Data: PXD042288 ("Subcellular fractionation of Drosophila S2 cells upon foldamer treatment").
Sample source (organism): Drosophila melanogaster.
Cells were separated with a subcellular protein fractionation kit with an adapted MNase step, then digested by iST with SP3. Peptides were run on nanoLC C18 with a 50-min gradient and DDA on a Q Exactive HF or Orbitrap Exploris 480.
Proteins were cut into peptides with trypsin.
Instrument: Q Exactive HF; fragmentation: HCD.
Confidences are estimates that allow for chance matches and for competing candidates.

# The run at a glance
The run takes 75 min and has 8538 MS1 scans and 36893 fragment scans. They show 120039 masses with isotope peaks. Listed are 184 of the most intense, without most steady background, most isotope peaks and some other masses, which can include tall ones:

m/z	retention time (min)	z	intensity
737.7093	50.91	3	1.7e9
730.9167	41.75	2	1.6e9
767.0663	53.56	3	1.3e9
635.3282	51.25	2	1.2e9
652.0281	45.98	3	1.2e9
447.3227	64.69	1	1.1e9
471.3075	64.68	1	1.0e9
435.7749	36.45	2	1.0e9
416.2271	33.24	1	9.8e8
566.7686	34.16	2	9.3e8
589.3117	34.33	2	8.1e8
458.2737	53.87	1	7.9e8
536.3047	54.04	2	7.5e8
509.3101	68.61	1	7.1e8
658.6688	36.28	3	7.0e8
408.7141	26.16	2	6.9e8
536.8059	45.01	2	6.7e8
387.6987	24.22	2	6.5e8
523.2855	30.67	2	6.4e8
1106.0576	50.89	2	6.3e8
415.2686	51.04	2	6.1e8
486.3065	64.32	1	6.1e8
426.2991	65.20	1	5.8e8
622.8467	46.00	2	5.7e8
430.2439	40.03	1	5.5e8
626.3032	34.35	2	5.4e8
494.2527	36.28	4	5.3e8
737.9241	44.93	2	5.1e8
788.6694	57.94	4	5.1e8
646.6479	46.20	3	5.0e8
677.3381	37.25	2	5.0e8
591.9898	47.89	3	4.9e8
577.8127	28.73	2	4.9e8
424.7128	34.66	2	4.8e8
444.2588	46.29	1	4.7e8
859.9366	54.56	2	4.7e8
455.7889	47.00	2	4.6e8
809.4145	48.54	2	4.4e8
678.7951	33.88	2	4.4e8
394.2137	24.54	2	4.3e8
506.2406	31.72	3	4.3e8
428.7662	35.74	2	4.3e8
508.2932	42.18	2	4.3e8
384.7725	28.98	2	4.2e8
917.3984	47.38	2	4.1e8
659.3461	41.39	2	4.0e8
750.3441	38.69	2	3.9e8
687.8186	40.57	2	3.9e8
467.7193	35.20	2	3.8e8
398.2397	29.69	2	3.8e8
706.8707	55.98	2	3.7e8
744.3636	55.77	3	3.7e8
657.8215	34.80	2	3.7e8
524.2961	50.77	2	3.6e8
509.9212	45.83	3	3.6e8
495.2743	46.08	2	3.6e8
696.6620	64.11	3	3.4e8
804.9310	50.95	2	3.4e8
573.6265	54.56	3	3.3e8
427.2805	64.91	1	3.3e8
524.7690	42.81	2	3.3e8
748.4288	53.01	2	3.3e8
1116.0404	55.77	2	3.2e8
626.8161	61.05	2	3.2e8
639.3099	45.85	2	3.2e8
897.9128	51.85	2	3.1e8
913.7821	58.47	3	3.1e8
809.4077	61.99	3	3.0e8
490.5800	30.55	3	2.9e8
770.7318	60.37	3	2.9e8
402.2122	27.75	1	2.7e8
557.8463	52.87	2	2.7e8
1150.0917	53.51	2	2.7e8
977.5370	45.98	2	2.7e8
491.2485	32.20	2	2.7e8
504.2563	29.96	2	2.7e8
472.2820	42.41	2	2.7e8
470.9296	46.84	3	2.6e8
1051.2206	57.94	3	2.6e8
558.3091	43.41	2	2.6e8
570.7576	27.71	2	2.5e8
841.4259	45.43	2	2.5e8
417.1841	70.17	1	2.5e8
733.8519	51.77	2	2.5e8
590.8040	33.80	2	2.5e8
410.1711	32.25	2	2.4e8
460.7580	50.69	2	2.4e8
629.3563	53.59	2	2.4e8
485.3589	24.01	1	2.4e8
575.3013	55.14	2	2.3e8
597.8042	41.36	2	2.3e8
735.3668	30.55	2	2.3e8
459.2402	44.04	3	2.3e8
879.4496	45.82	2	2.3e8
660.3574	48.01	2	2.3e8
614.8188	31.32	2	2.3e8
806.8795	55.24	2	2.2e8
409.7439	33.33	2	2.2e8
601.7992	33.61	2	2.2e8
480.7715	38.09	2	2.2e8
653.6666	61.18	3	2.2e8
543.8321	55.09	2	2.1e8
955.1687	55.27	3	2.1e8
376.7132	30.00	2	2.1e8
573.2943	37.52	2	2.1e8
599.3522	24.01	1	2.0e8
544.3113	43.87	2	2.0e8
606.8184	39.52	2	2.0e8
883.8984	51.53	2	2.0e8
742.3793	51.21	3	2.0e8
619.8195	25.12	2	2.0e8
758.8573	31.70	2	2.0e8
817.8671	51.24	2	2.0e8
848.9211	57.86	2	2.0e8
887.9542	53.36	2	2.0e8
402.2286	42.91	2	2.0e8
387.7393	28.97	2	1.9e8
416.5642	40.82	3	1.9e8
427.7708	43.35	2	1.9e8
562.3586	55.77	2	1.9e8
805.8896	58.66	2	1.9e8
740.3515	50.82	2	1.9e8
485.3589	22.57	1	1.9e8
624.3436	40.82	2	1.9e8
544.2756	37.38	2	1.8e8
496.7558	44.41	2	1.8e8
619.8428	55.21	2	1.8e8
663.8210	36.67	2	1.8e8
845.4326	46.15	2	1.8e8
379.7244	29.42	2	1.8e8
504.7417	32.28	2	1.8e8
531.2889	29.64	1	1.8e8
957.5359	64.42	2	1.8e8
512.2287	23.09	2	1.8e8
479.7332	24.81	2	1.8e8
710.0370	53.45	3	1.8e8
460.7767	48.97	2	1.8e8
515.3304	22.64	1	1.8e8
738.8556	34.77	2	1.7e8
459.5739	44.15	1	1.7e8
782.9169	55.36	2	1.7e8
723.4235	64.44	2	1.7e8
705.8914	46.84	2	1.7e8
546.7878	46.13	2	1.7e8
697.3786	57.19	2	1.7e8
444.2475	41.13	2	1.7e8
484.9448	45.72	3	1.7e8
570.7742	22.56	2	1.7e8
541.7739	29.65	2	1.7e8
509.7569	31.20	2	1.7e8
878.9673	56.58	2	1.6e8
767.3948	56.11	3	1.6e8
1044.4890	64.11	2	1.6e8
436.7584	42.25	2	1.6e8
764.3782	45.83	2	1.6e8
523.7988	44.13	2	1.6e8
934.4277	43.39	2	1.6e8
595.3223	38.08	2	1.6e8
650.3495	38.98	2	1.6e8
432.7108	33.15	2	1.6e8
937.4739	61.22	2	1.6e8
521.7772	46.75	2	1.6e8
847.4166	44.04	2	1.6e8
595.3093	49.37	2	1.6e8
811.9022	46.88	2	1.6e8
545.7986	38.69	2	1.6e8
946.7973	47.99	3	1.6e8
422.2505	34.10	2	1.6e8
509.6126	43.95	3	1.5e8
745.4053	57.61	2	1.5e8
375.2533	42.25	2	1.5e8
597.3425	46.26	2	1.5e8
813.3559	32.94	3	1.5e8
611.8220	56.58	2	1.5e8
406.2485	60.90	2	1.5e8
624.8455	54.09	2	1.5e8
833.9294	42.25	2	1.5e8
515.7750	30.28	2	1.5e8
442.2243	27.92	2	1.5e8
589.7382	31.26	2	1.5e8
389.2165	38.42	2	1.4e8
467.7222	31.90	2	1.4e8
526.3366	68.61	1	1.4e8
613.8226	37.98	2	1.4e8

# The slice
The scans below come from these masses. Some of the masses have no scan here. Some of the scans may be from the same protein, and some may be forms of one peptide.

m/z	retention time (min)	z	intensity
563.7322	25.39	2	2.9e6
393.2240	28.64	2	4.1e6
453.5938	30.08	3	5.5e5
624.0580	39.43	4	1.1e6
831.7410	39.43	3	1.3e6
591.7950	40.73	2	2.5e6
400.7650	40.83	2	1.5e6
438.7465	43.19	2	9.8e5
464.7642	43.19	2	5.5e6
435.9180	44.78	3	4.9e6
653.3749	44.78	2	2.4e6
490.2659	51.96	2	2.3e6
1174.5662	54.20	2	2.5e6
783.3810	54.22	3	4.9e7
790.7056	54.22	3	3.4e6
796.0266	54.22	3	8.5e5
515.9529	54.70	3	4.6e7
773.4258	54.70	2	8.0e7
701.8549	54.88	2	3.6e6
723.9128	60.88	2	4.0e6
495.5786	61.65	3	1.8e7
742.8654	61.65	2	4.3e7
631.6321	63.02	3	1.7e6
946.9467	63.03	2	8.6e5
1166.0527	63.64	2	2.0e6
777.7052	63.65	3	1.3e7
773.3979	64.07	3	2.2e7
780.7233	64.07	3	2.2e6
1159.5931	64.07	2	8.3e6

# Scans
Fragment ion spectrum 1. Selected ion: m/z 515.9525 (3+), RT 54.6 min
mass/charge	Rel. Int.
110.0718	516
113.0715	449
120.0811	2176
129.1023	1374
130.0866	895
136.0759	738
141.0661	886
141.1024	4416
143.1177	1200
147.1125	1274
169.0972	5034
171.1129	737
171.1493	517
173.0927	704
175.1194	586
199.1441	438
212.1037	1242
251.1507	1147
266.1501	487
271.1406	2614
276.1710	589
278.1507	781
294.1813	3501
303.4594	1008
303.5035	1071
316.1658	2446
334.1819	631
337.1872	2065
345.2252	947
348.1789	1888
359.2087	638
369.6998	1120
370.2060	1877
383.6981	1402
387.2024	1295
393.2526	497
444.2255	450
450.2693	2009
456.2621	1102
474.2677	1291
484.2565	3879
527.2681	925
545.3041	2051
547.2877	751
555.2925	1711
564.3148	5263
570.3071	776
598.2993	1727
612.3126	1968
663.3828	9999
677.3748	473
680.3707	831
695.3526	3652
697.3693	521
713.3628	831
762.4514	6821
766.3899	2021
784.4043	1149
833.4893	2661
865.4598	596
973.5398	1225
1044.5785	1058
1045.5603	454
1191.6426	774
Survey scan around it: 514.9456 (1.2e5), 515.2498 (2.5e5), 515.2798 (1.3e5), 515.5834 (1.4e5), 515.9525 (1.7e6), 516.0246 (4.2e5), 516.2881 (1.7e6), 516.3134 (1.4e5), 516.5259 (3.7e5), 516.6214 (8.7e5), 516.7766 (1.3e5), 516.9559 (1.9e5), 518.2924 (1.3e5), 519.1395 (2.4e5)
Possible peptides:
* PAPAFAGTAVVNGVFK | probable, 90%
Source protein: Peroxiredoxin 2 (Prx2, Q9V3P0)
Ion assignments:
120.0811,imm(F)
129.1023,y1-H2O
130.0866,y1-NH3
141.1024,a2
143.1177,internal AV-CO
147.1125,y1
169.0972,b2
171.1129,internal AV
171.1493,internal VV-CO
173.0927,internal TA
199.1441,internal VV
266.1501,b3
271.1406,internal VNG
276.1710,y2-H2O
294.1813,y2
316.1658,internal PAF
337.1872,b4
370.2060,internal VVNG
387.2024,internal APAF
393.2526,y3
444.2255,internal PAFAG
450.2693,y4
456.2621,a5
484.2565,b5
547.2877,y5-NH3
555.2925,b6
564.3148,y5
612.3126,b7
663.3828,y6
680.3707,y14-H2O²⁺
695.3526,b8-H2O
713.3628,b8
762.4514,y7
766.3899,b9-H2O
784.4043,b9
833.4893,y8
865.4598,b10-H2O
973.5398,y10-H2O
1044.5785,y11-H2O
1045.5603,y11-NH3
1191.6426,y12-H2O

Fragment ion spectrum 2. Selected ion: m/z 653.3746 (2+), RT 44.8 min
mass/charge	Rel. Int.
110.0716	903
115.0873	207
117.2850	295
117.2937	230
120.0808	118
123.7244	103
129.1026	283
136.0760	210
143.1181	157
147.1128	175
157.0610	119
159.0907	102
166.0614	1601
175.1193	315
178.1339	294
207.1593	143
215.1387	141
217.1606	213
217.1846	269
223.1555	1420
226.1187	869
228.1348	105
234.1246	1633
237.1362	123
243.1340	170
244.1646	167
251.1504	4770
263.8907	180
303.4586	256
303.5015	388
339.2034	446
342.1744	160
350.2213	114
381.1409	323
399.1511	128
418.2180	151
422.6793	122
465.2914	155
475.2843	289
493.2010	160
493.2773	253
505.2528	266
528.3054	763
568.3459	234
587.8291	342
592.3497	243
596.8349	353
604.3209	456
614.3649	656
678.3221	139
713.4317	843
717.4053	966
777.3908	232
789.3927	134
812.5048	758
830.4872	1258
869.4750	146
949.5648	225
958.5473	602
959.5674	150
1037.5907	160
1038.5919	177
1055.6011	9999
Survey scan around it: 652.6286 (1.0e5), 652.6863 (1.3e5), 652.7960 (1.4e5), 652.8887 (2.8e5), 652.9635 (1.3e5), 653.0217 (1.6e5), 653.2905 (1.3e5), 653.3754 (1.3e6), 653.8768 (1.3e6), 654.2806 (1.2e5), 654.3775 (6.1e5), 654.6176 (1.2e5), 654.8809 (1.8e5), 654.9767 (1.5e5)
Possible peptides:
* LHPQIIVSGWR | confident, 99%
Source protein: T-complex protein 1 subunit beta (CCT2, Q9W392)
Ion assignments:
110.0716,imm(H)
159.0907,imm(W)
175.1193,y1
223.1555,a2
226.1187,internal PQ
251.1504,b2
339.2034,internal PQI
418.2180,y3
505.2528,y4
528.3054,y9²⁺
587.8291,y10-H2O²⁺
596.8349,y10²⁺
604.3209,y5
717.4053,y6
830.4872,y7
958.5473,y8
1037.5907,y9-H2O
1038.5919,y9-H2O iso1
1055.6011,y9

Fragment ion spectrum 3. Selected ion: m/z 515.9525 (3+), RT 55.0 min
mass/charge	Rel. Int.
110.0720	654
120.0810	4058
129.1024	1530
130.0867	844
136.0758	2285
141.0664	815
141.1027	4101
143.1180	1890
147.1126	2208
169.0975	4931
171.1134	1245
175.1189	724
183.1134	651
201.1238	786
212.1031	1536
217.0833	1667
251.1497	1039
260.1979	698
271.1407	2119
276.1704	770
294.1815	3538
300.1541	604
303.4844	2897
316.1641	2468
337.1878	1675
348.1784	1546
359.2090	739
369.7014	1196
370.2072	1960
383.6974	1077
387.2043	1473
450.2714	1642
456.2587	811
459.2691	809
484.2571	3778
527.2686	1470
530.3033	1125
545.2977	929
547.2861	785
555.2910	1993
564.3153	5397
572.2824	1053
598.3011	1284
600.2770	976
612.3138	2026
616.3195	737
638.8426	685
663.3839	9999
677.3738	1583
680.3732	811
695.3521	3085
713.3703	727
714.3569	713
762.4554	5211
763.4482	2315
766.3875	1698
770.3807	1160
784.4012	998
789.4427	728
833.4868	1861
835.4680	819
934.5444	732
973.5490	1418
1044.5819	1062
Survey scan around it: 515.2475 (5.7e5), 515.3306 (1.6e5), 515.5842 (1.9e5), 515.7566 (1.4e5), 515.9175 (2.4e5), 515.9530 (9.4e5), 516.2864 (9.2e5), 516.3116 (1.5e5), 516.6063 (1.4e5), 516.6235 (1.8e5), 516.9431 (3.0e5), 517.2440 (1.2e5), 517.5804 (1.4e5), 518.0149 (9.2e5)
The same precursor as scan 1 and at about the same time. Shared peaks include scan 1's b9, y1, y2, y4, y5, y6, y7 and y8.
Possible peptides:
* PAPAFAGTAVVNGVFK | probable, 90%
Source protein: Peroxiredoxin 2 (Prx2, Q9V3P0)
Ion assignments:
120.0810,imm(F)
129.1024,y1-H2O
130.0867,y1-NH3
141.1027,a2
143.1180,internal AV-CO
147.1126,y1
169.0975,b2
171.1134,internal AV
271.1407,internal VNG
276.1704,y2-H2O
294.1815,y2
316.1641,internal PAF
337.1878,b4
370.2072,internal VVNG
387.2043,internal APAF
450.2714,y4
456.2587,a5
484.2571,b5
547.2861,y5-NH3
555.2910,b6
564.3153,y5
612.3138,b7
663.3839,y6
680.3732,y14-H2O²⁺
695.3521,b8-H2O
713.3703,b8
762.4554,y7
766.3875,b9-H2O
784.4012,b9
833.4868,y8
934.5444,y9
973.5490,y10-H2O
1044.5819,y11-H2O

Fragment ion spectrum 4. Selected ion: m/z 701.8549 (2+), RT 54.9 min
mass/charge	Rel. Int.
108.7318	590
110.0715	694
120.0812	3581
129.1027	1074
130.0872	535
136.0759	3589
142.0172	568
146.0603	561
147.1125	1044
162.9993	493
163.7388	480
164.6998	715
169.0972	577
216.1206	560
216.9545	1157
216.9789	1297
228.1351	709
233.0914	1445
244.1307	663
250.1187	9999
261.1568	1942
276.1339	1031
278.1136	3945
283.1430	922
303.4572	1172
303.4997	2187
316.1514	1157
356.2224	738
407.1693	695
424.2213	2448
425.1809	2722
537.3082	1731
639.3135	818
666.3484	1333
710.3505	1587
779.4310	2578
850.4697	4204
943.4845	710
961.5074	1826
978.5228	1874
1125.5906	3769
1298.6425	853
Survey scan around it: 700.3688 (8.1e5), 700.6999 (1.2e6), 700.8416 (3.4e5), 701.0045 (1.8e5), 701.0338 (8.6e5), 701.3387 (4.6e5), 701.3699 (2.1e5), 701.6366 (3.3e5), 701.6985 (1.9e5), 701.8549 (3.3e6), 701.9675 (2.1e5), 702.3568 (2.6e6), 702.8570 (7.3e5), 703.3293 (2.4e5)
Possible peptides:
* NYFQALELYNK | confident, 99%
Source protein: Protein-lysine N-methyltransferase SMYD4 (Smyd4-4, Q7KMH5)
Ion assignments:
120.0812,imm(F)
129.1027,y1-H2O
130.0872,y1-NH3
136.0759,imm(Y)
147.1125,y1
244.1307,y2-NH3
250.1187,a2
261.1568,y2
276.1339,internal FQ
278.1136,b2
407.1693,b3-H2O
424.2213,y3
425.1809,b3
537.3082,y4
666.3484,y5
779.4310,y6
850.4697,y7
961.5074,y8-NH3
978.5228,y8
1125.5906,y9

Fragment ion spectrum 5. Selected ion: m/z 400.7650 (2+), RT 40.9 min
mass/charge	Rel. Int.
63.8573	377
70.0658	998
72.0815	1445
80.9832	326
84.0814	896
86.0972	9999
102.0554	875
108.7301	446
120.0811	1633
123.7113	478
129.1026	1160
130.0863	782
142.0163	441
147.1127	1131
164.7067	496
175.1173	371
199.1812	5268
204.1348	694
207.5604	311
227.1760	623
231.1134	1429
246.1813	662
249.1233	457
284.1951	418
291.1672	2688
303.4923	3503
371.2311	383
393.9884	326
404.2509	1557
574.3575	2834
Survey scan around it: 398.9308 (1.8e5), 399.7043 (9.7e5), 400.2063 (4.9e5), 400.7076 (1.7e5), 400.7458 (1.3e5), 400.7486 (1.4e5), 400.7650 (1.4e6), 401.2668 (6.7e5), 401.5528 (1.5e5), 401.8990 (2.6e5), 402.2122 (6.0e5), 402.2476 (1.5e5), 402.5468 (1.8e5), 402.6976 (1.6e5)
Possible peptides:
* LIGIISGK | confident, 99%
Source protein: Protein-lysine N-methyltransferase SMYD4 (Smyd4-4, Q7KMH5)
Ion assignments:
84.0814,imm(K-NH3)
86.0972,imm(L/I)
129.1026,y1-H2O
130.0863,y1-NH3
147.1127,y1
199.1812,a2
204.1348,y2
227.1760,b2
284.1951,b3
291.1672,y3
371.2311,internal GIIS
404.2509,y4
574.3575,y6

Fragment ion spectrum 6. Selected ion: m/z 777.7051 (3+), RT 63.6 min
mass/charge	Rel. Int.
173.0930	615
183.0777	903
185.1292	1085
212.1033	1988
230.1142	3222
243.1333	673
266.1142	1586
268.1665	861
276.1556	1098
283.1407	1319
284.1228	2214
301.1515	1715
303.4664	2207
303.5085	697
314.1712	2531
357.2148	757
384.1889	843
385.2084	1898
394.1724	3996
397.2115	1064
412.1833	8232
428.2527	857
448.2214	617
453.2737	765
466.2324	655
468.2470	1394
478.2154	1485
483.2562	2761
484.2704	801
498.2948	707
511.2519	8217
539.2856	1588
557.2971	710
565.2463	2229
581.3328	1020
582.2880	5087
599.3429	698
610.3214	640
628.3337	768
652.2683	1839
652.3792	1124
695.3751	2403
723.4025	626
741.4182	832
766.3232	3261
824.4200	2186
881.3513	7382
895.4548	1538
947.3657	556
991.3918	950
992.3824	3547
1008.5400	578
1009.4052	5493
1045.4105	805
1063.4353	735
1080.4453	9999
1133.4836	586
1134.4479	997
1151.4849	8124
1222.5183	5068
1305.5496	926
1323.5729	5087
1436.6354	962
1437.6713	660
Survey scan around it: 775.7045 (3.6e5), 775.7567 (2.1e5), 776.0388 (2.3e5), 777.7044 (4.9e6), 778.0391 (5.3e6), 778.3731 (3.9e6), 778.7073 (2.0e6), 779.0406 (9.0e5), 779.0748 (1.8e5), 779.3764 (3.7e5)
Possible peptides:
* (-17.03)-QATQVALEALTAAAQDNSSSDEK | confident, 99%
Source protein: T-complex protein 1 subunit beta (CCT2, Q9W392)
Ion assignments:
173.0930,internal AT
183.0777,b2
185.1292,internal AL
212.1033,internal TQ-H2O
230.1142,internal TQ
243.1333,internal LE
266.1142,b3-H2O
276.1556,y2
283.1407,internal ATQ-H2O
284.1228,b3
301.1515,internal ATQ
314.1712,internal ALE
357.2148,internal ALTA
384.1889,a4
385.2084,internal ALEA
394.1724,b4-H2O
412.1833,b4
478.2154,y4
483.2562,a5
511.2519,b5
565.2463,y5
582.2880,b6
695.3751,b7
766.3232,y7
824.4200,b8
881.3513,y8
895.4548,b9
991.3918,y9-H2O
992.3824,y9-NH3
1008.5400,b10
1009.4052,y9
1080.4453,y10
1133.4836,y11-H2O
1134.4479,y11-NH3
1151.4849,y11
1222.5183,y12
1305.5496,y13-H2O
1323.5729,y13
1436.6354,y14

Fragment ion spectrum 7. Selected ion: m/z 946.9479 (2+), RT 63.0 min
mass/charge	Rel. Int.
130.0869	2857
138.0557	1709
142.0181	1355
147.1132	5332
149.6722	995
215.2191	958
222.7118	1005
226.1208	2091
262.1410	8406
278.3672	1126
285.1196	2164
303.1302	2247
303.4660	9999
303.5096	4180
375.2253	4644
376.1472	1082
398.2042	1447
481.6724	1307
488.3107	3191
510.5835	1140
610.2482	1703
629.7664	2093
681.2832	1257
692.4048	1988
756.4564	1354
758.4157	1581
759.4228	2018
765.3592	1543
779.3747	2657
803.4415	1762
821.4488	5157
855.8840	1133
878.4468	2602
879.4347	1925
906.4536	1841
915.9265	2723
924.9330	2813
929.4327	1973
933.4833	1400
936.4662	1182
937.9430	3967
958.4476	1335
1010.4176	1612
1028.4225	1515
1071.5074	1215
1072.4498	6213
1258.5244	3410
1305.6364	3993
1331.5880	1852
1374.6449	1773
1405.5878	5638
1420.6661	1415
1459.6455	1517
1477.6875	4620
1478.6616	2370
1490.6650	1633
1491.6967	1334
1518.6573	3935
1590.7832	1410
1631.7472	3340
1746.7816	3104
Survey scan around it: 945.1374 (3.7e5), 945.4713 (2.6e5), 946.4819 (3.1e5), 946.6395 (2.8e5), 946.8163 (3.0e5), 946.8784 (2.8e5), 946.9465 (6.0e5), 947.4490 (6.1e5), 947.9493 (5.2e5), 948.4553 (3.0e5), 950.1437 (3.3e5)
Possible peptides:
* SGGTLGDSFLDEGFLLDK + a sodium ion in place of a proton (+21.982 Da) (site open) | probable, 90%
Source protein: T-complex protein 1 subunit beta (CCT2, Q9W392)
Ion assignments:
130.0869,y1-NH3
147.1132,y1
262.1410,y2
285.1196,b4-H2O
303.1302,b4
375.2253,y3
398.2042,b5-H2O
488.3107,y4
692.4048,y6
803.4415,y7-H2O
821.4488,y7
937.9430,precursor-H2O²⁺
958.4476,y8
1072.4498,b11
1258.5244,b13
1305.6364,y11
1405.5878,b14
1420.6661,y12
1477.6875,y13
1518.6573,b15
1590.7832,y14
1631.7472,b16
1746.7816,b17

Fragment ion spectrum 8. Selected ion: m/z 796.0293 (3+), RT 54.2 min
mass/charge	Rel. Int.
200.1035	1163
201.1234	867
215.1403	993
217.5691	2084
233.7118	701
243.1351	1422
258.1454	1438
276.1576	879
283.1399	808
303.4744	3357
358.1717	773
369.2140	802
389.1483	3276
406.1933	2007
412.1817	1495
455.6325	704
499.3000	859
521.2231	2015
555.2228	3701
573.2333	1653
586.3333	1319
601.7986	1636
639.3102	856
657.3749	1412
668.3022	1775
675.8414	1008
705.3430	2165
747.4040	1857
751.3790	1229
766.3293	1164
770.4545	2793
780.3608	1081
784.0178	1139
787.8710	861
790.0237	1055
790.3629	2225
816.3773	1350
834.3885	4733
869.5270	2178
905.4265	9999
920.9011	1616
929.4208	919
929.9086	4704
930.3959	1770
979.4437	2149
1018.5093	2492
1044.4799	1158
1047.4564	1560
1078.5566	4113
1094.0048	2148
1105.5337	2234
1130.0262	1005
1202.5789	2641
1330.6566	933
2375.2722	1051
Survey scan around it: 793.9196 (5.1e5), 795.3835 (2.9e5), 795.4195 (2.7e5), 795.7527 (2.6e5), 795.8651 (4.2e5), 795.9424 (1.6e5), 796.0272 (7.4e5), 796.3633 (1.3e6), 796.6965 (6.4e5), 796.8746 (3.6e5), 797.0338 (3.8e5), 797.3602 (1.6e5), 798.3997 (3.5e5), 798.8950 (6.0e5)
Possible peptides:
* QATQVALEALTAAAQDNSSSDEK, carrying a calcium ion in place of two protons (+37.947 Da) at an undetermined site | possible, 40%
Source protein: T-complex protein 1 subunit beta (CCT2, Q9W392), if the peptide is right
Ion assignments:
200.1035,b2
258.1454,y2-H2O
276.1576,y2
283.1399,b3-H2O
412.1817,b4-NH3
766.3293,y7
790.0237,precursor-H2O³⁺
790.3629,precursor-NH3³⁺
920.9011,y18-H2O²⁺
929.9086,y18²⁺
979.4437,y19²⁺
1094.0048,y21²⁺

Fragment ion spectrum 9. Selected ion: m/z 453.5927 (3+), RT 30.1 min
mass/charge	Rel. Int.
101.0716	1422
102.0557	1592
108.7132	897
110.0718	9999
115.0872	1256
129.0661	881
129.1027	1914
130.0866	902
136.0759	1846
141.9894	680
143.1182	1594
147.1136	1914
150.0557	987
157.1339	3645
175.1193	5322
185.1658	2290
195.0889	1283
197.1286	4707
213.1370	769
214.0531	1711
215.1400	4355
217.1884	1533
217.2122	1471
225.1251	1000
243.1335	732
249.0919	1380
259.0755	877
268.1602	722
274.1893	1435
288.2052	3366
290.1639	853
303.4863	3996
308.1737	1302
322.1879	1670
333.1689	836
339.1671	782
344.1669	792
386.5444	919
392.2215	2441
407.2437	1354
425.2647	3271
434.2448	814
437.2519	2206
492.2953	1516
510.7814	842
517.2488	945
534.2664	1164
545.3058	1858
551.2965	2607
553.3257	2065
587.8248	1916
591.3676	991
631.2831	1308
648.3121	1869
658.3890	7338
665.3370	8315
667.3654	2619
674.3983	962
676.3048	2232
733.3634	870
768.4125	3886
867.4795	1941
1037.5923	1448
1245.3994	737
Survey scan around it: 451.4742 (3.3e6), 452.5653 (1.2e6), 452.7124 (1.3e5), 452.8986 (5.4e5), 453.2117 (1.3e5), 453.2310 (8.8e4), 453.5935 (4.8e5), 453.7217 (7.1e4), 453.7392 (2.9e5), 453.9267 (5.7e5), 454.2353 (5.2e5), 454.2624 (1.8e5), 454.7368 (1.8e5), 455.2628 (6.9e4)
Possible peptides:
* AIHGLVTNQHLR | confident, 99%
Source protein: Protein-lysine N-methyltransferase SMYD4 (Smyd4-4, Q7KMH5)
Ion assignments:
101.0716,imm(Q)
110.0718,imm(H)
157.1339,a2
175.1193,y1
213.1370,y3²⁺
288.2052,y2
308.1737,internal IHG
322.1879,b3
392.2215,y10³⁺
407.2437,internal HGLV
425.2647,y3
434.2448,y7²⁺
492.2953,b5
510.7814,y9-NH3²⁺
553.3257,y4
587.8248,y10²⁺
591.3676,b6
667.3654,y5
674.3983,b7-H2O
768.4125,y6
867.4795,y7
1037.5923,y9

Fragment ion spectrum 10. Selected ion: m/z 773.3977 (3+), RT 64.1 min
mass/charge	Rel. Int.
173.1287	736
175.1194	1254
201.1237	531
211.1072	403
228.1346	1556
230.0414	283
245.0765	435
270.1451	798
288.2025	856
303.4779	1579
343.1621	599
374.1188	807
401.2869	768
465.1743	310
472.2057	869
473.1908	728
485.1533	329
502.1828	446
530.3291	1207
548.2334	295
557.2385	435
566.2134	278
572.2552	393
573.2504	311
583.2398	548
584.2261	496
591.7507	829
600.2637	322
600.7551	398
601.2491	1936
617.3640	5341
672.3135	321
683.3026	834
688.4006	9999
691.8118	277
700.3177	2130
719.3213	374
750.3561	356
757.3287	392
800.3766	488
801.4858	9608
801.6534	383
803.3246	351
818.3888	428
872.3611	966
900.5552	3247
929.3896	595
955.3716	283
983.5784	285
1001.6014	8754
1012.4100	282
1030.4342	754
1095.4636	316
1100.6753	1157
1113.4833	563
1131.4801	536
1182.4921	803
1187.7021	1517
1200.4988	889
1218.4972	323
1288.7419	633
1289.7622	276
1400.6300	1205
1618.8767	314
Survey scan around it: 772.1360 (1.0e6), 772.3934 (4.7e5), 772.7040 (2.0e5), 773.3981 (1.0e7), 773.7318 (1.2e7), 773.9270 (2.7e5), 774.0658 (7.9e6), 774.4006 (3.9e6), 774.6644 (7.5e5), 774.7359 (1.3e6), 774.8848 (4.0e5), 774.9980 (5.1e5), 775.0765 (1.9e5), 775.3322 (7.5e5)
Possible peptides:
* VQDEEVGDGTTSVTVLASELLR | confident, 99%
Source protein: T-complex protein 1 subunit beta (CCT2, Q9W392)
Ion assignments:
173.1287,internal VT-CO
175.1194,y1
201.1237,internal VT
211.1072,b2-NH3
228.1346,b2
245.0765,internal DE
288.2025,y2
343.1621,b3
374.1188,internal DEE
401.2869,y3
472.2057,b4
473.1908,internal DEEV
502.1828,internal QDEE
530.3291,y4
573.2504,a5
583.2398,b5-H2O
584.2261,b5-NH3
601.2491,b5
617.3640,y5
688.4006,y6
700.3177,b6
757.3287,b7
801.4858,y7
872.3611,b8
900.5552,y8
929.3896,b9
983.5784,y9-H2O
1001.6014,y9
1030.4342,b10
1100.6753,y10
1113.4833,b11-H2O
1131.4801,b11
1187.7021,y11
1200.4988,b12-H2O
1288.7419,y12
1400.6300,b14-H2O
1618.8767,y16

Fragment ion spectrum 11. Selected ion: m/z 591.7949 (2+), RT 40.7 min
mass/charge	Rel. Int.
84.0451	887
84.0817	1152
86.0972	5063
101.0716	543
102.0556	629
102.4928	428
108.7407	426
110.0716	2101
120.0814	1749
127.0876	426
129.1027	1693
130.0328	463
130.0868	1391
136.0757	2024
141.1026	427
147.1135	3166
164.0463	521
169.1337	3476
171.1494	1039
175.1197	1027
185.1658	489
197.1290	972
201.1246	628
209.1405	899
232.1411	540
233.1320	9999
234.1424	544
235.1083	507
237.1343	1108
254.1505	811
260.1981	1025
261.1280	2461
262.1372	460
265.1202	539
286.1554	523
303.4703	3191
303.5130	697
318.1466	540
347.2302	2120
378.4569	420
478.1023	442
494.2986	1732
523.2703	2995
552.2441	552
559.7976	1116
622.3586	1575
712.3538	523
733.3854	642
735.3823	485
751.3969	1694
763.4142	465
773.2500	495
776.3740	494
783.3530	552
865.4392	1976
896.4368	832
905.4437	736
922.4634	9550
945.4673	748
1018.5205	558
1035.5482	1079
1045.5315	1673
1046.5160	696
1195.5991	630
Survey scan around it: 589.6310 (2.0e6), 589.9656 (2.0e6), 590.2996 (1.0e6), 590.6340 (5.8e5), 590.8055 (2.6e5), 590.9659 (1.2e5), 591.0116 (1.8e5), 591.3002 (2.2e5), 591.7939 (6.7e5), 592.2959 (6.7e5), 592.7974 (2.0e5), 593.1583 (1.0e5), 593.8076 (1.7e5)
Possible peptides:
* M(+15.99)LGNEQFSLK | confident, 99%
Source protein: Protein-lysine N-methyltransferase SMYD4 (Smyd4-4, Q7KMH5)
Ion assignments:
84.0451,imm(E-H2O)
84.0817,imm(K-NH3)
86.0972,imm(L/I)
101.0716,imm(Q)
102.0556,imm(E)
120.0814,imm(F)
129.1027,y1-H2O
130.0868,y1-NH3
147.1135,y1
197.1290,b2-CH4SO
201.1246,internal SL
233.1320,a2
235.1083,internal FS
254.1505,b3-CH4SO
260.1981,y2
261.1280,b2
318.1466,b3
347.2302,y3
494.2986,y4
559.7976,precursor-CH4SO²⁺
622.3586,y5
733.3854,y6-H2O
751.3969,y6
865.4392,y7
905.4437,y8-NH3
922.4634,y8
1018.5205,y9-NH3
1035.5482,y9

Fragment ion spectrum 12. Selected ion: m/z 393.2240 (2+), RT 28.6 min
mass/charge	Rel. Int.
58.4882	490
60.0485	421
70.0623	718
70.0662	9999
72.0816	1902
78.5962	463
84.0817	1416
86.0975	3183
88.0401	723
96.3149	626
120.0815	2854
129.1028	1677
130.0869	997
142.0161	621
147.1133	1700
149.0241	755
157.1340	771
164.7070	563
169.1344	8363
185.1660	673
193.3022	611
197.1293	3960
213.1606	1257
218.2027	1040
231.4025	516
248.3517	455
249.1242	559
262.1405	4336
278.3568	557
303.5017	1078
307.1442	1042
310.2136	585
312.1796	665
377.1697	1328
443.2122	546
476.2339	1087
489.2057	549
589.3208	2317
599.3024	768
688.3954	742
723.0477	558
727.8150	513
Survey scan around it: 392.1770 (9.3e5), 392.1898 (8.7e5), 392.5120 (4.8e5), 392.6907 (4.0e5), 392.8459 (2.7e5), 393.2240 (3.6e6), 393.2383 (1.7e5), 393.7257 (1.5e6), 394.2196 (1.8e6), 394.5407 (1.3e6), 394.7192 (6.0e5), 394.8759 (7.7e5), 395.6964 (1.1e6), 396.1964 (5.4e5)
Possible peptides: no reliable match

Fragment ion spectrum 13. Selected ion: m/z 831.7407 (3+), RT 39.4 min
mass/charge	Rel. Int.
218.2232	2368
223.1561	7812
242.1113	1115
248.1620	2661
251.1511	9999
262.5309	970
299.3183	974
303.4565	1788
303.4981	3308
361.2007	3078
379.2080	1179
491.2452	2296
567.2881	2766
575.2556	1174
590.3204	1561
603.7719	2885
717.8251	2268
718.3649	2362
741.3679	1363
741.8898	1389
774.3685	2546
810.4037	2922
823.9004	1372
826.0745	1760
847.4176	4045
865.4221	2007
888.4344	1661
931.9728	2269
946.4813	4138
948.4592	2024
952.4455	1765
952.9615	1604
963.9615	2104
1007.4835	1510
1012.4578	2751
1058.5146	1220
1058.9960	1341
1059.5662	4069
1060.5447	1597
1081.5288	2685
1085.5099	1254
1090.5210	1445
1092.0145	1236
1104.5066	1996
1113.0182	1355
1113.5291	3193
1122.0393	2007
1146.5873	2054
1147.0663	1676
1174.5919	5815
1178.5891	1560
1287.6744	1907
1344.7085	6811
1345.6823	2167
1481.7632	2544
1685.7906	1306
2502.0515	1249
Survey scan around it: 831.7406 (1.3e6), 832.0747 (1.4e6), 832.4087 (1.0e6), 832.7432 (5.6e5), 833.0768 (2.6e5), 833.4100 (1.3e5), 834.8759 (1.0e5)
Possible peptides:
* HLQTSPSNM(+15.99)HGIDLVEQVNETK | confident, 99%
Source protein: Protein-lysine N-methyltransferase SMYD4 (Smyd4-4, Q7KMH5)
Ion assignments:
223.1561,a2
248.1620,y2
251.1511,b2
361.2007,b3-H2O
379.2080,b3
491.2452,y4
567.2881,b5
575.2556,b10²⁺
590.3204,y5
603.7719,b11²⁺
717.8251,b13²⁺
718.3649,y6
774.3685,b14²⁺
810.4037,precursor-CH4SO³⁺
823.9004,b15²⁺
826.0745,precursor-NH3³⁺
847.4176,y7
865.4221,b8
888.4344,b16²⁺
931.9728,y17-CH4SO²⁺
946.4813,y8
948.4592,b9-CH4SO
952.4455,b17²⁺
963.9615,y17²⁺
1007.4835,y18²⁺
1012.4578,b9
1058.9960,b19²⁺
1059.5662,y9
1085.5099,b10-CH4SO
1113.0182,y20-H2O²⁺
1113.5291,y20-NH3²⁺
1122.0393,y20²⁺
1174.5919,y10
1178.5891,y21²⁺
1287.6744,y11
1344.7085,y12
1481.7632,y13

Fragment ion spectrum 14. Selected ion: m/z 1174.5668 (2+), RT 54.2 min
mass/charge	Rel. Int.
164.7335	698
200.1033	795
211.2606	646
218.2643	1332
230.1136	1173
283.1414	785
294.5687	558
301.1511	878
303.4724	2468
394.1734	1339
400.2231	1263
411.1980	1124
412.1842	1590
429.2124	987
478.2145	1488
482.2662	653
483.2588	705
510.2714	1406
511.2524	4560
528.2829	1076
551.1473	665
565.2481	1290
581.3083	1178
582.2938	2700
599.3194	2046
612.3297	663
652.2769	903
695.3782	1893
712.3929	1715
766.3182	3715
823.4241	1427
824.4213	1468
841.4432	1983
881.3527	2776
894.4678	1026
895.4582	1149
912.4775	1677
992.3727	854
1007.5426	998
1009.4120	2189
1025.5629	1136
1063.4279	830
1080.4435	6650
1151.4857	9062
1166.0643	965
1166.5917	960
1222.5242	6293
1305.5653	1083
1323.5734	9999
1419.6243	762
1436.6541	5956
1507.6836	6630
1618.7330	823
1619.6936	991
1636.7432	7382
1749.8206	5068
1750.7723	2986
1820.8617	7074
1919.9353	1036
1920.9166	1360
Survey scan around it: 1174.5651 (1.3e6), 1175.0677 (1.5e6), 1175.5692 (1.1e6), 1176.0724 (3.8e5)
Relative to scan 6, the neutral mass is about 17.03 Da heavier. The peaks in common include scan 6's y7, y8, y9, y10, y11, y12, y13 and y14. Moved by the same mass: scan 6's b2 to 200.1033, b3 to 301.1511, b4 to 429.2124, b5 to 528.2829, b6 to 599.3194.
Possible peptides:
* QATQVALEALTAAAQDNSSSDEK | confident, 99%
Source protein: T-complex protein 1 subunit beta (CCT2, Q9W392)
Ion assignments:
200.1033,b2
230.1136,internal TQ
283.1414,b3-H2O
301.1511,b3
400.2231,internal ATQV
411.1980,b4-H2O
412.1842,b4-NH3
429.2124,b4
478.2145,y4
510.2714,b5-H2O
511.2524,b5-NH3
528.2829,b5
565.2481,y5
581.3083,b6-H2O
582.2938,b6-NH3
599.3194,b6
652.2769,y6
695.3782,b7-NH3
712.3929,b7
766.3182,y7
823.4241,b8-H2O
824.4213,b8-NH3
841.4432,b8
881.3527,y8
894.4678,b9-H2O
895.4582,b9-NH3
912.4775,b9
992.3727,y9-NH3
1007.5426,b10-H2O
1009.4120,y9
1025.5629,b10
1063.4279,y10-NH3
1080.4435,y10
1151.4857,y11
1166.0643,precursor-NH3²⁺
1222.5242,y12
1305.5653,y13-H2O
1323.5734,y13
1419.6243,y14-NH3
1436.6541,y14
1507.6836,y15
1618.7330,y16-H2O
1619.6936,y16-NH3
1636.7432,y16
1749.8206,y17
1820.8617,y18
1919.9353,y19

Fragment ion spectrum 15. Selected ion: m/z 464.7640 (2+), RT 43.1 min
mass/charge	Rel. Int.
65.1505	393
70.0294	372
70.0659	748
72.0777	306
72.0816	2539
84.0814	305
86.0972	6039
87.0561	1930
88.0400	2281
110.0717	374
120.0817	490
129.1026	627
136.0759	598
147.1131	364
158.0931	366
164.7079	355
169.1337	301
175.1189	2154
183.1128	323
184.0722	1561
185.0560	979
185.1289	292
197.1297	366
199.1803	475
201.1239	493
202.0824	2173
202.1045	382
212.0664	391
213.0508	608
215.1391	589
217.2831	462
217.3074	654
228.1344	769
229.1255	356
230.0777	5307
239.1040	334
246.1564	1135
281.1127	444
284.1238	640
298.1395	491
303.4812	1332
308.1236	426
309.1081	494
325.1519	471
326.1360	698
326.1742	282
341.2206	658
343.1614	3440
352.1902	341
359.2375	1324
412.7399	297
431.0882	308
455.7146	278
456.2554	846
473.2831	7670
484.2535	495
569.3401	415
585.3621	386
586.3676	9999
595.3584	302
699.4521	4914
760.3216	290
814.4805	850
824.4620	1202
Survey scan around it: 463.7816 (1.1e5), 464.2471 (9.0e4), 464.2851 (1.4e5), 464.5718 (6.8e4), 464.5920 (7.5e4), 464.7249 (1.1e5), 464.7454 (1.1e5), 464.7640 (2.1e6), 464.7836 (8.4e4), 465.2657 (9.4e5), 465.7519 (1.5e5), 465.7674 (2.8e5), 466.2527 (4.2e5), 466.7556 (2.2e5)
Possible peptides:
* NDLLNIAR | confident, 99%
Source protein: T-complex protein 1 subunit beta (CCT2, Q9W392)
Ion assignments:
86.0972,imm(L/I)
87.0561,a1
88.0400,imm(D)
158.0931,y1-NH3
175.1189,y1
185.1289,internal IA
202.0824,a2
212.0664,b2-H2O
213.0508,b2-NH3
228.1344,internal LN
230.0777,b2
246.1564,y2
325.1519,b3-H2O
326.1360,b3-NH3
341.2206,internal LLN
343.1614,b3
359.2375,y3
456.2554,precursor-NH3²⁺
473.2831,y4
569.3401,y5-NH3
586.3676,y5
699.4521,y6
814.4805,y7

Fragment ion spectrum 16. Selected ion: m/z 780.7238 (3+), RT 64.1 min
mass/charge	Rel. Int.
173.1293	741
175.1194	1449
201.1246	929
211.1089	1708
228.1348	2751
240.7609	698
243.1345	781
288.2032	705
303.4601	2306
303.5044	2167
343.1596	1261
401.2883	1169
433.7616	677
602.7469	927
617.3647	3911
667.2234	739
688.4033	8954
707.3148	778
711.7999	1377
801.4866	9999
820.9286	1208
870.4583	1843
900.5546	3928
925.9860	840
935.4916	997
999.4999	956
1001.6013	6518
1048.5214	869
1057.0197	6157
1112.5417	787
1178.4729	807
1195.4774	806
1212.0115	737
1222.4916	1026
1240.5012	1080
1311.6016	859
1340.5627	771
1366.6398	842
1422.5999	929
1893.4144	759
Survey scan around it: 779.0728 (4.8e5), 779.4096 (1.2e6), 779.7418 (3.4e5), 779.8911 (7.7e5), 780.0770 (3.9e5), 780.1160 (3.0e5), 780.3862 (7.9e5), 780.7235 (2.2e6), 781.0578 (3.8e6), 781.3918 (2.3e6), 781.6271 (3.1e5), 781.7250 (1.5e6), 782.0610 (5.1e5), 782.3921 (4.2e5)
Against scan 10, this peptide measures about 21.98 Da heavier. The peaks in common include scan 10's y1, y2, y3, y5, y6, y7, y8 and y9.
Possible peptides:
* VQDEEVGDGTTSVTVLASELLR + a sodium ion in place of a proton (+21.982 Da) (site open) | probable, 90%
Source protein: T-complex protein 1 subunit beta (CCT2, Q9W392)
Ion assignments:
173.1293,internal VT-CO
175.1194,y1
201.1246,internal VT
211.1089,b2-NH3
228.1348,b2
243.1345,internal EL
288.2032,y2
343.1596,b3
401.2883,y3
617.3647,y5
688.4033,y6
801.4866,y7
820.9286,y16²⁺
870.4583,y17²⁺
900.5546,y8
925.9860,y18-H2O²⁺
999.4999,y19²⁺
1001.6013,y9
1057.0197,y20²⁺
1112.5417,y21-NH3²⁺
1222.4916,b12-H2O
1240.5012,b12
1422.5999,b14-H2O

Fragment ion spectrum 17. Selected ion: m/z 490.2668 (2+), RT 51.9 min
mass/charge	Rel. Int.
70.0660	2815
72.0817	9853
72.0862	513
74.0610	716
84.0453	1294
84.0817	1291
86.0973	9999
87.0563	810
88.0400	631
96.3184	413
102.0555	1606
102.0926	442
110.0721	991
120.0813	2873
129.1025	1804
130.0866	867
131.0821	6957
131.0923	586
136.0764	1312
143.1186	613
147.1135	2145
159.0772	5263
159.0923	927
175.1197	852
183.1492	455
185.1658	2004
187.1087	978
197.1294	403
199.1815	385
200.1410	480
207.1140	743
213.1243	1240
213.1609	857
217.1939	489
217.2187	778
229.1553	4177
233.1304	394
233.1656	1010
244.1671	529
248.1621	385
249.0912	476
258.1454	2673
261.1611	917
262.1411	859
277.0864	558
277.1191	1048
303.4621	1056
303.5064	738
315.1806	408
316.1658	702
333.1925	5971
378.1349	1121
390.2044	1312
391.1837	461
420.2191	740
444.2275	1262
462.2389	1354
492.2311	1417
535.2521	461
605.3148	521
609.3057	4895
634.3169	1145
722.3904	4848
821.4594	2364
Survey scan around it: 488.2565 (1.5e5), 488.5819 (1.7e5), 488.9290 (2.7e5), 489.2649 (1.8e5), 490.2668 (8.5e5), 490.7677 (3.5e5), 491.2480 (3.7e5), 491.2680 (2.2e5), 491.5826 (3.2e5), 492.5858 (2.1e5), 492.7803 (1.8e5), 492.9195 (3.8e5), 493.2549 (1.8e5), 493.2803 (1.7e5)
Possible peptides:
* SAVLFEWK | confident, 99%
Source protein: Protein-lysine N-methyltransferase SMYD4 (Smyd4-4, Q7KMH5)
Ion assignments:
72.0817,imm(V)
84.0453,imm(E-H2O)
84.0817,imm(K-NH3)
86.0973,imm(L/I)
102.0555,imm(E)
120.0813,imm(F)
129.1025,y1-H2O
130.0866,y1-NH3
131.0821,a2
147.1135,y1
159.0772,b2
159.0923,imm(W)
185.1658,internal VL-CO
213.1609,internal VL
233.1656,internal LF-CO
258.1454,b3
261.1611,internal LF
277.1191,internal FE
315.1806,y2-H2O
316.1658,y2-NH3
333.1925,y2
390.2044,internal LFE
444.2275,y3-H2O
462.2389,y3
609.3057,y4
722.3904,y5
821.4594,y6

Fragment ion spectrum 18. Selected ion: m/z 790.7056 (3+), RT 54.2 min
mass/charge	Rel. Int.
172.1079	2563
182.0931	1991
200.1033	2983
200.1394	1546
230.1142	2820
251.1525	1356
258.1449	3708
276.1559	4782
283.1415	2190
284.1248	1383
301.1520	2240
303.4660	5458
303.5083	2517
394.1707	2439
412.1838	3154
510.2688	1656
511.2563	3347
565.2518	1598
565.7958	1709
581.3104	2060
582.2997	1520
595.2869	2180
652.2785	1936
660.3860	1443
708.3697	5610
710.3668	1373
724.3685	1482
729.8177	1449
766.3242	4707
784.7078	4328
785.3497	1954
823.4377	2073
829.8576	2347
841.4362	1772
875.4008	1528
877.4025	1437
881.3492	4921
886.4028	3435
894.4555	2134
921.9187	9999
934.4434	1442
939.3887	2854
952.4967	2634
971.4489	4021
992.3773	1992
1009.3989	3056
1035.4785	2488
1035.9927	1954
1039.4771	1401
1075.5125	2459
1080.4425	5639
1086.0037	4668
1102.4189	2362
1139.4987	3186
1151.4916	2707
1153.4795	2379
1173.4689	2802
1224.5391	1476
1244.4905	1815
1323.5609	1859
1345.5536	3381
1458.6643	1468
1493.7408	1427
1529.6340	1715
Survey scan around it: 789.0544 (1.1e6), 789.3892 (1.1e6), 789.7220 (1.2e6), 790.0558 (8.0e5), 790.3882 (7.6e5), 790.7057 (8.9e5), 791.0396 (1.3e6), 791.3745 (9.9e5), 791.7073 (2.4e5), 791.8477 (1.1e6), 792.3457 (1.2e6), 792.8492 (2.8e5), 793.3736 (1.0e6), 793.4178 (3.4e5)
Possible peptides: none found

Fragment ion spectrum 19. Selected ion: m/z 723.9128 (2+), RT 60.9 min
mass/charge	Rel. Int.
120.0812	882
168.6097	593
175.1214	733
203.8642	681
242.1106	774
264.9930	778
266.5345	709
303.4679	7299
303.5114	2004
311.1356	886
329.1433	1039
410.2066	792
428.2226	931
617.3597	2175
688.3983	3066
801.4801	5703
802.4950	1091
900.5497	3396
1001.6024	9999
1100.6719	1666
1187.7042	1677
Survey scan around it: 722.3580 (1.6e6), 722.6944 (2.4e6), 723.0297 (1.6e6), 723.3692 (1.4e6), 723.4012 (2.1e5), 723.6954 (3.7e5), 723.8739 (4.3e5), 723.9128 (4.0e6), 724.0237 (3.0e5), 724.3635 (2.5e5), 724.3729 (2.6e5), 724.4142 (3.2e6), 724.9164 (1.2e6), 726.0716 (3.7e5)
Relative to scan 10, the neutral mass is about 871.36 Da lighter. Recurring here: that scan's y1, y5, y6, y7, y8, y9, y10 and y11.
Possible peptides:
* GTTSVTVLASELLR | confident, 99%
Source protein: T-complex protein 1 subunit beta (CCT2, Q9W392)
Ion assignments:
175.1214,y1
242.1106,b3-H2O
329.1433,b4-H2O
617.3597,y5
688.3983,y6
801.4801,y7
900.5497,y8
1001.6024,y9
1100.6719,y10
1187.7042,y11

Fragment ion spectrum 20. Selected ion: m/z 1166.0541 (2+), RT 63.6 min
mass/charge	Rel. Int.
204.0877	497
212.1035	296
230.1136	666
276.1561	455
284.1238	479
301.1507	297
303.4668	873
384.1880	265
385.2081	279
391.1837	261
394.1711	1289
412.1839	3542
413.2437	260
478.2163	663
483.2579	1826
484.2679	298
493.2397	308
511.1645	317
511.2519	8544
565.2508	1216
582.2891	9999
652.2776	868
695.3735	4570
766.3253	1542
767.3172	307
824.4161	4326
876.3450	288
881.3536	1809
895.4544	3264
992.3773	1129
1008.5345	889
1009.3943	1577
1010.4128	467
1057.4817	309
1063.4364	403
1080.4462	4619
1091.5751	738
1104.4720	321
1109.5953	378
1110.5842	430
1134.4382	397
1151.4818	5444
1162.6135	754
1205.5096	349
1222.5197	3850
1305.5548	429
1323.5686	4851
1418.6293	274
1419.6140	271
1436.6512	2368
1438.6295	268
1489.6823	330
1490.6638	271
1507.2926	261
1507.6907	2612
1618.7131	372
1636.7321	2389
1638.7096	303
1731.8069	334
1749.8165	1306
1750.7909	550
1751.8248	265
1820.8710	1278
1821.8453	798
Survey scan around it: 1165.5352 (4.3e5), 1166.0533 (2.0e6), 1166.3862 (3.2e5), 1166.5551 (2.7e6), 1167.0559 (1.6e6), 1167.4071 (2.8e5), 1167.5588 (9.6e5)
Same neutral mass as scan 6, at another charge and at about the same time. Recurring here: that scan's y5, y7, y8, y10, y11, y12, y13 and y14.
Possible peptides:
* (-17.03)-QATQVALEALTAAAQDNSSSDEK | confident, 99%
Source protein: T-complex protein 1 subunit beta (CCT2, Q9W392)
Ion assignments:
212.1035,internal TQ-H2O
230.1136,internal TQ
276.1561,y2
284.1238,b3
301.1507,internal ATQ
384.1880,a4
385.2081,internal ALEA
391.1837,y3
394.1711,b4-H2O
412.1839,b4
413.2437,internal VALE
478.2163,y4
483.2579,a5
493.2397,b5-H2O
511.2519,b5
565.2508,y5
582.2891,b6
652.2776,y6
695.3735,b7
766.3253,y7
824.4161,b8
881.3536,y8
895.4544,b9
992.3773,y9-NH3
1008.5345,b10
1080.4462,y10
1091.5751,b11-H2O
1109.5953,b11
1151.4818,y11
1162.6135,b12-H2O
1222.5197,y12
1305.5548,y13-H2O
1323.5686,y13
1418.6293,y14-H2O
1419.6140,y14-NH3
1436.6512,y14
1489.6823,y15-H2O
1490.6638,y15-NH3
1507.6907,y15
1618.7131,y16-H2O
1636.7321,y16
1731.8069,y17-H2O
1749.8165,y17

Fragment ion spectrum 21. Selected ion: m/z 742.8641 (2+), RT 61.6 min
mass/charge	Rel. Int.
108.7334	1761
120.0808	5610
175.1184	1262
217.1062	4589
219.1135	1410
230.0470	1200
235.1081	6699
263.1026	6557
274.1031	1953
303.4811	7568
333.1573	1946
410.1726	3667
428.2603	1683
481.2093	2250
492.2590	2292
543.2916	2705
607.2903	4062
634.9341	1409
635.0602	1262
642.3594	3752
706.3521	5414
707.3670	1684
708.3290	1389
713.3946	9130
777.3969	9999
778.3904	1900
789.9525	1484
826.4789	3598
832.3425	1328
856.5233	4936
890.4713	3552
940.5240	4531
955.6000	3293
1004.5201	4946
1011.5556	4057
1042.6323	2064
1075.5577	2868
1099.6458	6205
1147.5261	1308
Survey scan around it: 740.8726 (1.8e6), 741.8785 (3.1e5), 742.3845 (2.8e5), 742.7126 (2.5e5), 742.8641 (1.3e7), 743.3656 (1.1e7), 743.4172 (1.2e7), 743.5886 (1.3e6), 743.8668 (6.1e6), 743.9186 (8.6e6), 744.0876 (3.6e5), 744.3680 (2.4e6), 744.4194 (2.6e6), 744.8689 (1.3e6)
Possible peptides:
* DFFANLAVDAVM(+15.99)R | confident, 99%
Source protein: T-complex protein 1 subunit beta (CCT2, Q9W392)
Ion assignments:
120.0808,imm(F)
175.1184,y1
219.1135,internal FA
235.1081,a2
263.1026,b2
333.1573,internal FAN
410.1726,b3
428.2603,y4-CH4SO
481.2093,b4
492.2590,y4
543.2916,y5-CH4SO
607.2903,y5
642.3594,y6-CH4SO
706.3521,y6
708.3290,b6
713.3946,y7-CH4SO
777.3969,y7
826.4789,y8-CH4SO
890.4713,y8
940.5240,y9-CH4SO
1004.5201,y9
1011.5556,y10-CH4SO
1075.5577,y10
Probably co-isolated: ASDLGSVVIQEVLR [z=2] - b3 274.1031, y7 856.5233, y8 955.6000, y9 1042.6323, y10 1099.6458

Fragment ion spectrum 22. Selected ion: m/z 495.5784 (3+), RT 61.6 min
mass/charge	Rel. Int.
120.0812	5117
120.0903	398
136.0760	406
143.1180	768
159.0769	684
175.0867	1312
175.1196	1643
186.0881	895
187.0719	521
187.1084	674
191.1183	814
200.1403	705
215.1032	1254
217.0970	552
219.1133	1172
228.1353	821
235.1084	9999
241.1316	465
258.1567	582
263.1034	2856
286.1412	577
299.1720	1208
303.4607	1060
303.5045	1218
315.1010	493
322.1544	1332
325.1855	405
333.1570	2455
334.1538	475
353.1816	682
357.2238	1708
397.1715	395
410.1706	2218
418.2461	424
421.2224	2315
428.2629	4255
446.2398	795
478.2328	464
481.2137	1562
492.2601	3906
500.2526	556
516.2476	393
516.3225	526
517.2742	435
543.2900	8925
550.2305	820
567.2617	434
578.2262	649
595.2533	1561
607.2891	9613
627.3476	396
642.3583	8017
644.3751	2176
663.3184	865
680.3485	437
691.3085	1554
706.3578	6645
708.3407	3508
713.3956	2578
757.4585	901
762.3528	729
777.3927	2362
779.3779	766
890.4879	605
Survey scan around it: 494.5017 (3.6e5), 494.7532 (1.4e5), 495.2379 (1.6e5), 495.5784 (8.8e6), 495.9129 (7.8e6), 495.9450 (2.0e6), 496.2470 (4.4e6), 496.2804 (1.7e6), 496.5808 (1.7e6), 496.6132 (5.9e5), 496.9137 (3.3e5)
The same neutral mass as scan 21, at another charge and at about the same time. Shared peaks include that scan's b4, b6, y1, y4, y5, y6, y7 and y8.
Possible peptides:
* DFFANLAVDAVM(+15.99)R | confident, 99%
Source protein: T-complex protein 1 subunit beta (CCT2, Q9W392)
Ion assignments:
120.0812,imm(F)
159.0769,internal DA-CO
175.1196,y1
186.0881,internal AN
187.0719,internal DA
187.1084,internal VD-CO
191.1183,internal FA-CO
200.1403,internal NL-CO
215.1032,internal VD
219.1133,internal FA
228.1353,internal NL
235.1084,a2
258.1567,y2-CH4SO
263.1034,b2
286.1412,internal AVD
299.1720,internal ANL
322.1544,y2
333.1570,internal FAN
357.2238,y3-CH4SO
410.1706,b3
421.2224,y3
428.2629,y4-CH4SO
446.2398,internal FANL
481.2137,b4
492.2601,y4
543.2900,y5-CH4SO
567.2617,a5
578.2262,b5-NH3
595.2533,b5
607.2891,y5
642.3583,y6-CH4SO
691.3085,b6-NH3
706.3578,y6
708.3407,b6
713.3956,y7-CH4SO
762.3528,b7-NH3
777.3927,y7
779.3779,b7
890.4879,y8

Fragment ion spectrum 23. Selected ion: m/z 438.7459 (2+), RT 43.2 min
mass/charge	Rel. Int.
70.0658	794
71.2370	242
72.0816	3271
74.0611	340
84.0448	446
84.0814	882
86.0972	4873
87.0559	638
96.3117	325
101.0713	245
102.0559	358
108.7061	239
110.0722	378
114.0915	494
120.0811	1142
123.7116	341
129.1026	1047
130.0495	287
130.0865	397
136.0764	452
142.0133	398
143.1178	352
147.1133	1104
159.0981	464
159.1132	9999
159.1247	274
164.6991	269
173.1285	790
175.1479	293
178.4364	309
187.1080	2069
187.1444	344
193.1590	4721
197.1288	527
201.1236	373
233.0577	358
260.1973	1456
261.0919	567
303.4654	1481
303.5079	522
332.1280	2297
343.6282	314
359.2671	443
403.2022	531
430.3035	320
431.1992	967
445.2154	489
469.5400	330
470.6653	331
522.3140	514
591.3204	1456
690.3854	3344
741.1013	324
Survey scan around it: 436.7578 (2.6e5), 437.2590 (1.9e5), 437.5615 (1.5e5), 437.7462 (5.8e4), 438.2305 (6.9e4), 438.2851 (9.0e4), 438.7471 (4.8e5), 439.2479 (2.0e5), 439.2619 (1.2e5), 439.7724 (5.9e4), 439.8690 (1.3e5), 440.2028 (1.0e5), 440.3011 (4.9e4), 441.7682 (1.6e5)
Possible peptides:
* SVVC[+58.0055]AVLK | probable, 90%
Source protein: Protein-lysine N-methyltransferase SMYD4 (Smyd4-4, Q7KMH5)
Ion assignments:
72.0816,imm(V)
84.0814,imm(K-NH3)
86.0972,imm(L/I)
129.1026,y1-H2O
130.0865,y1-NH3
147.1133,y1
159.1132,a2
187.1080,b2
233.0577,internal C[+58.0055]A
260.1973,y2
261.0919,internal VC[+58.0055]
332.1280,internal VC[+58.0055]A
359.2671,y3
430.3035,y4
431.1992,internal VVC[+58.0055]A
445.2154,internal C[+58.0055]AVL
591.3204,y5
690.3854,y6

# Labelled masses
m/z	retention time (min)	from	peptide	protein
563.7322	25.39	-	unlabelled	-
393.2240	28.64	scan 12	unlabelled	-
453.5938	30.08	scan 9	AIHGLVTNQHLR	Smyd4-4
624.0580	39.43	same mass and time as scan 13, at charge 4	HLQTSPSNM(+15.99)HGIDLVEQVNETK	Smyd4-4
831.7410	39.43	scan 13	HLQTSPSNM(+15.99)HGIDLVEQVNETK	Smyd4-4
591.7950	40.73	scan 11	M(+15.99)LGNEQFSLK	Smyd4-4
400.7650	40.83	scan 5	LIGIISGK	Smyd4-4
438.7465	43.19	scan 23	SVVC[+58.0055]AVLK	Smyd4-4
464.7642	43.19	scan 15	NDLLNIAR	CCT2
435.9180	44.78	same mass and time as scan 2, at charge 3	LHPQIIVSGWR	CCT2
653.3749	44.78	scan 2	LHPQIIVSGWR	CCT2
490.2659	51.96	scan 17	SAVLFEWK	Smyd4-4
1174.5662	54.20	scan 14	QATQVALEALTAAAQDNSSSDEK	CCT2
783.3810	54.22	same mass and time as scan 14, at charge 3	QATQVALEALTAAAQDNSSSDEK	CCT2
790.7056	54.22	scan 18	unlabelled	-
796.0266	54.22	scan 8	QATQVALEALTAAAQDNSSSDEK and a calcium ion in place of two protons (+37.947 Da), position not fixed by the fragments (only a guess)	CCT2, if the peptide is right
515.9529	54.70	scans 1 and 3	PAPAFAGTAVVNGVFK	Prx2
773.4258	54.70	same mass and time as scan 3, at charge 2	PAPAFAGTAVVNGVFK	Prx2
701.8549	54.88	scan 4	NYFQALELYNK	Smyd4-4
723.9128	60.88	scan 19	GTTSVTVLASELLR	CCT2
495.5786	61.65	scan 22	DFFANLAVDAVM(+15.99)R	CCT2
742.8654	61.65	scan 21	DFFANLAVDAVM(+15.99)R	CCT2
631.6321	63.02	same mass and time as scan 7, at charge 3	SGGTLGDSFLDEGFLLDK with a sodium ion in place of a proton (+21.982 Da); the site is not settled	CCT2
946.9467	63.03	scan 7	SGGTLGDSFLDEGFLLDK with a sodium ion in place of a proton (+21.982 Da) (unlocalised)	CCT2
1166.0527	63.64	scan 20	(-17.03)-QATQVALEALTAAAQDNSSSDEK	CCT2
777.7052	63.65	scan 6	(-17.03)-QATQVALEALTAAAQDNSSSDEK	CCT2
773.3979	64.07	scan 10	VQDEEVGDGTTSVTVLASELLR	CCT2
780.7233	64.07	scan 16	VQDEEVGDGTTSVTVLASELLR, carrying a sodium ion in place of a proton (+21.982 Da) at an undetermined site	CCT2
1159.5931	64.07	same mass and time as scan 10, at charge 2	VQDEEVGDGTTSVTVLASELLR	CCT2

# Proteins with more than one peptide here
- Scans 2, 6, 7, 10, 14, 15, 16, 19, 20, 21 and 22: 7 peptides of T-complex protein 1 subunit beta (CCT2, Q9W392). These scans cover residues 90-111, 121-154, 157-164, 177-189 and 205-222 of its 535 residues. Scan 8 may belong here too.
- Scans 4, 5, 9, 11, 13, 17 and 23: 7 peptides of Protein-lysine N-methyltransferase SMYD4 (Smyd4-4, Q7KMH5). These scans cover residues 19-26, 73-82, 85-95, 115-122, 334-345, 354-361 and 390-411 of its 573 residues.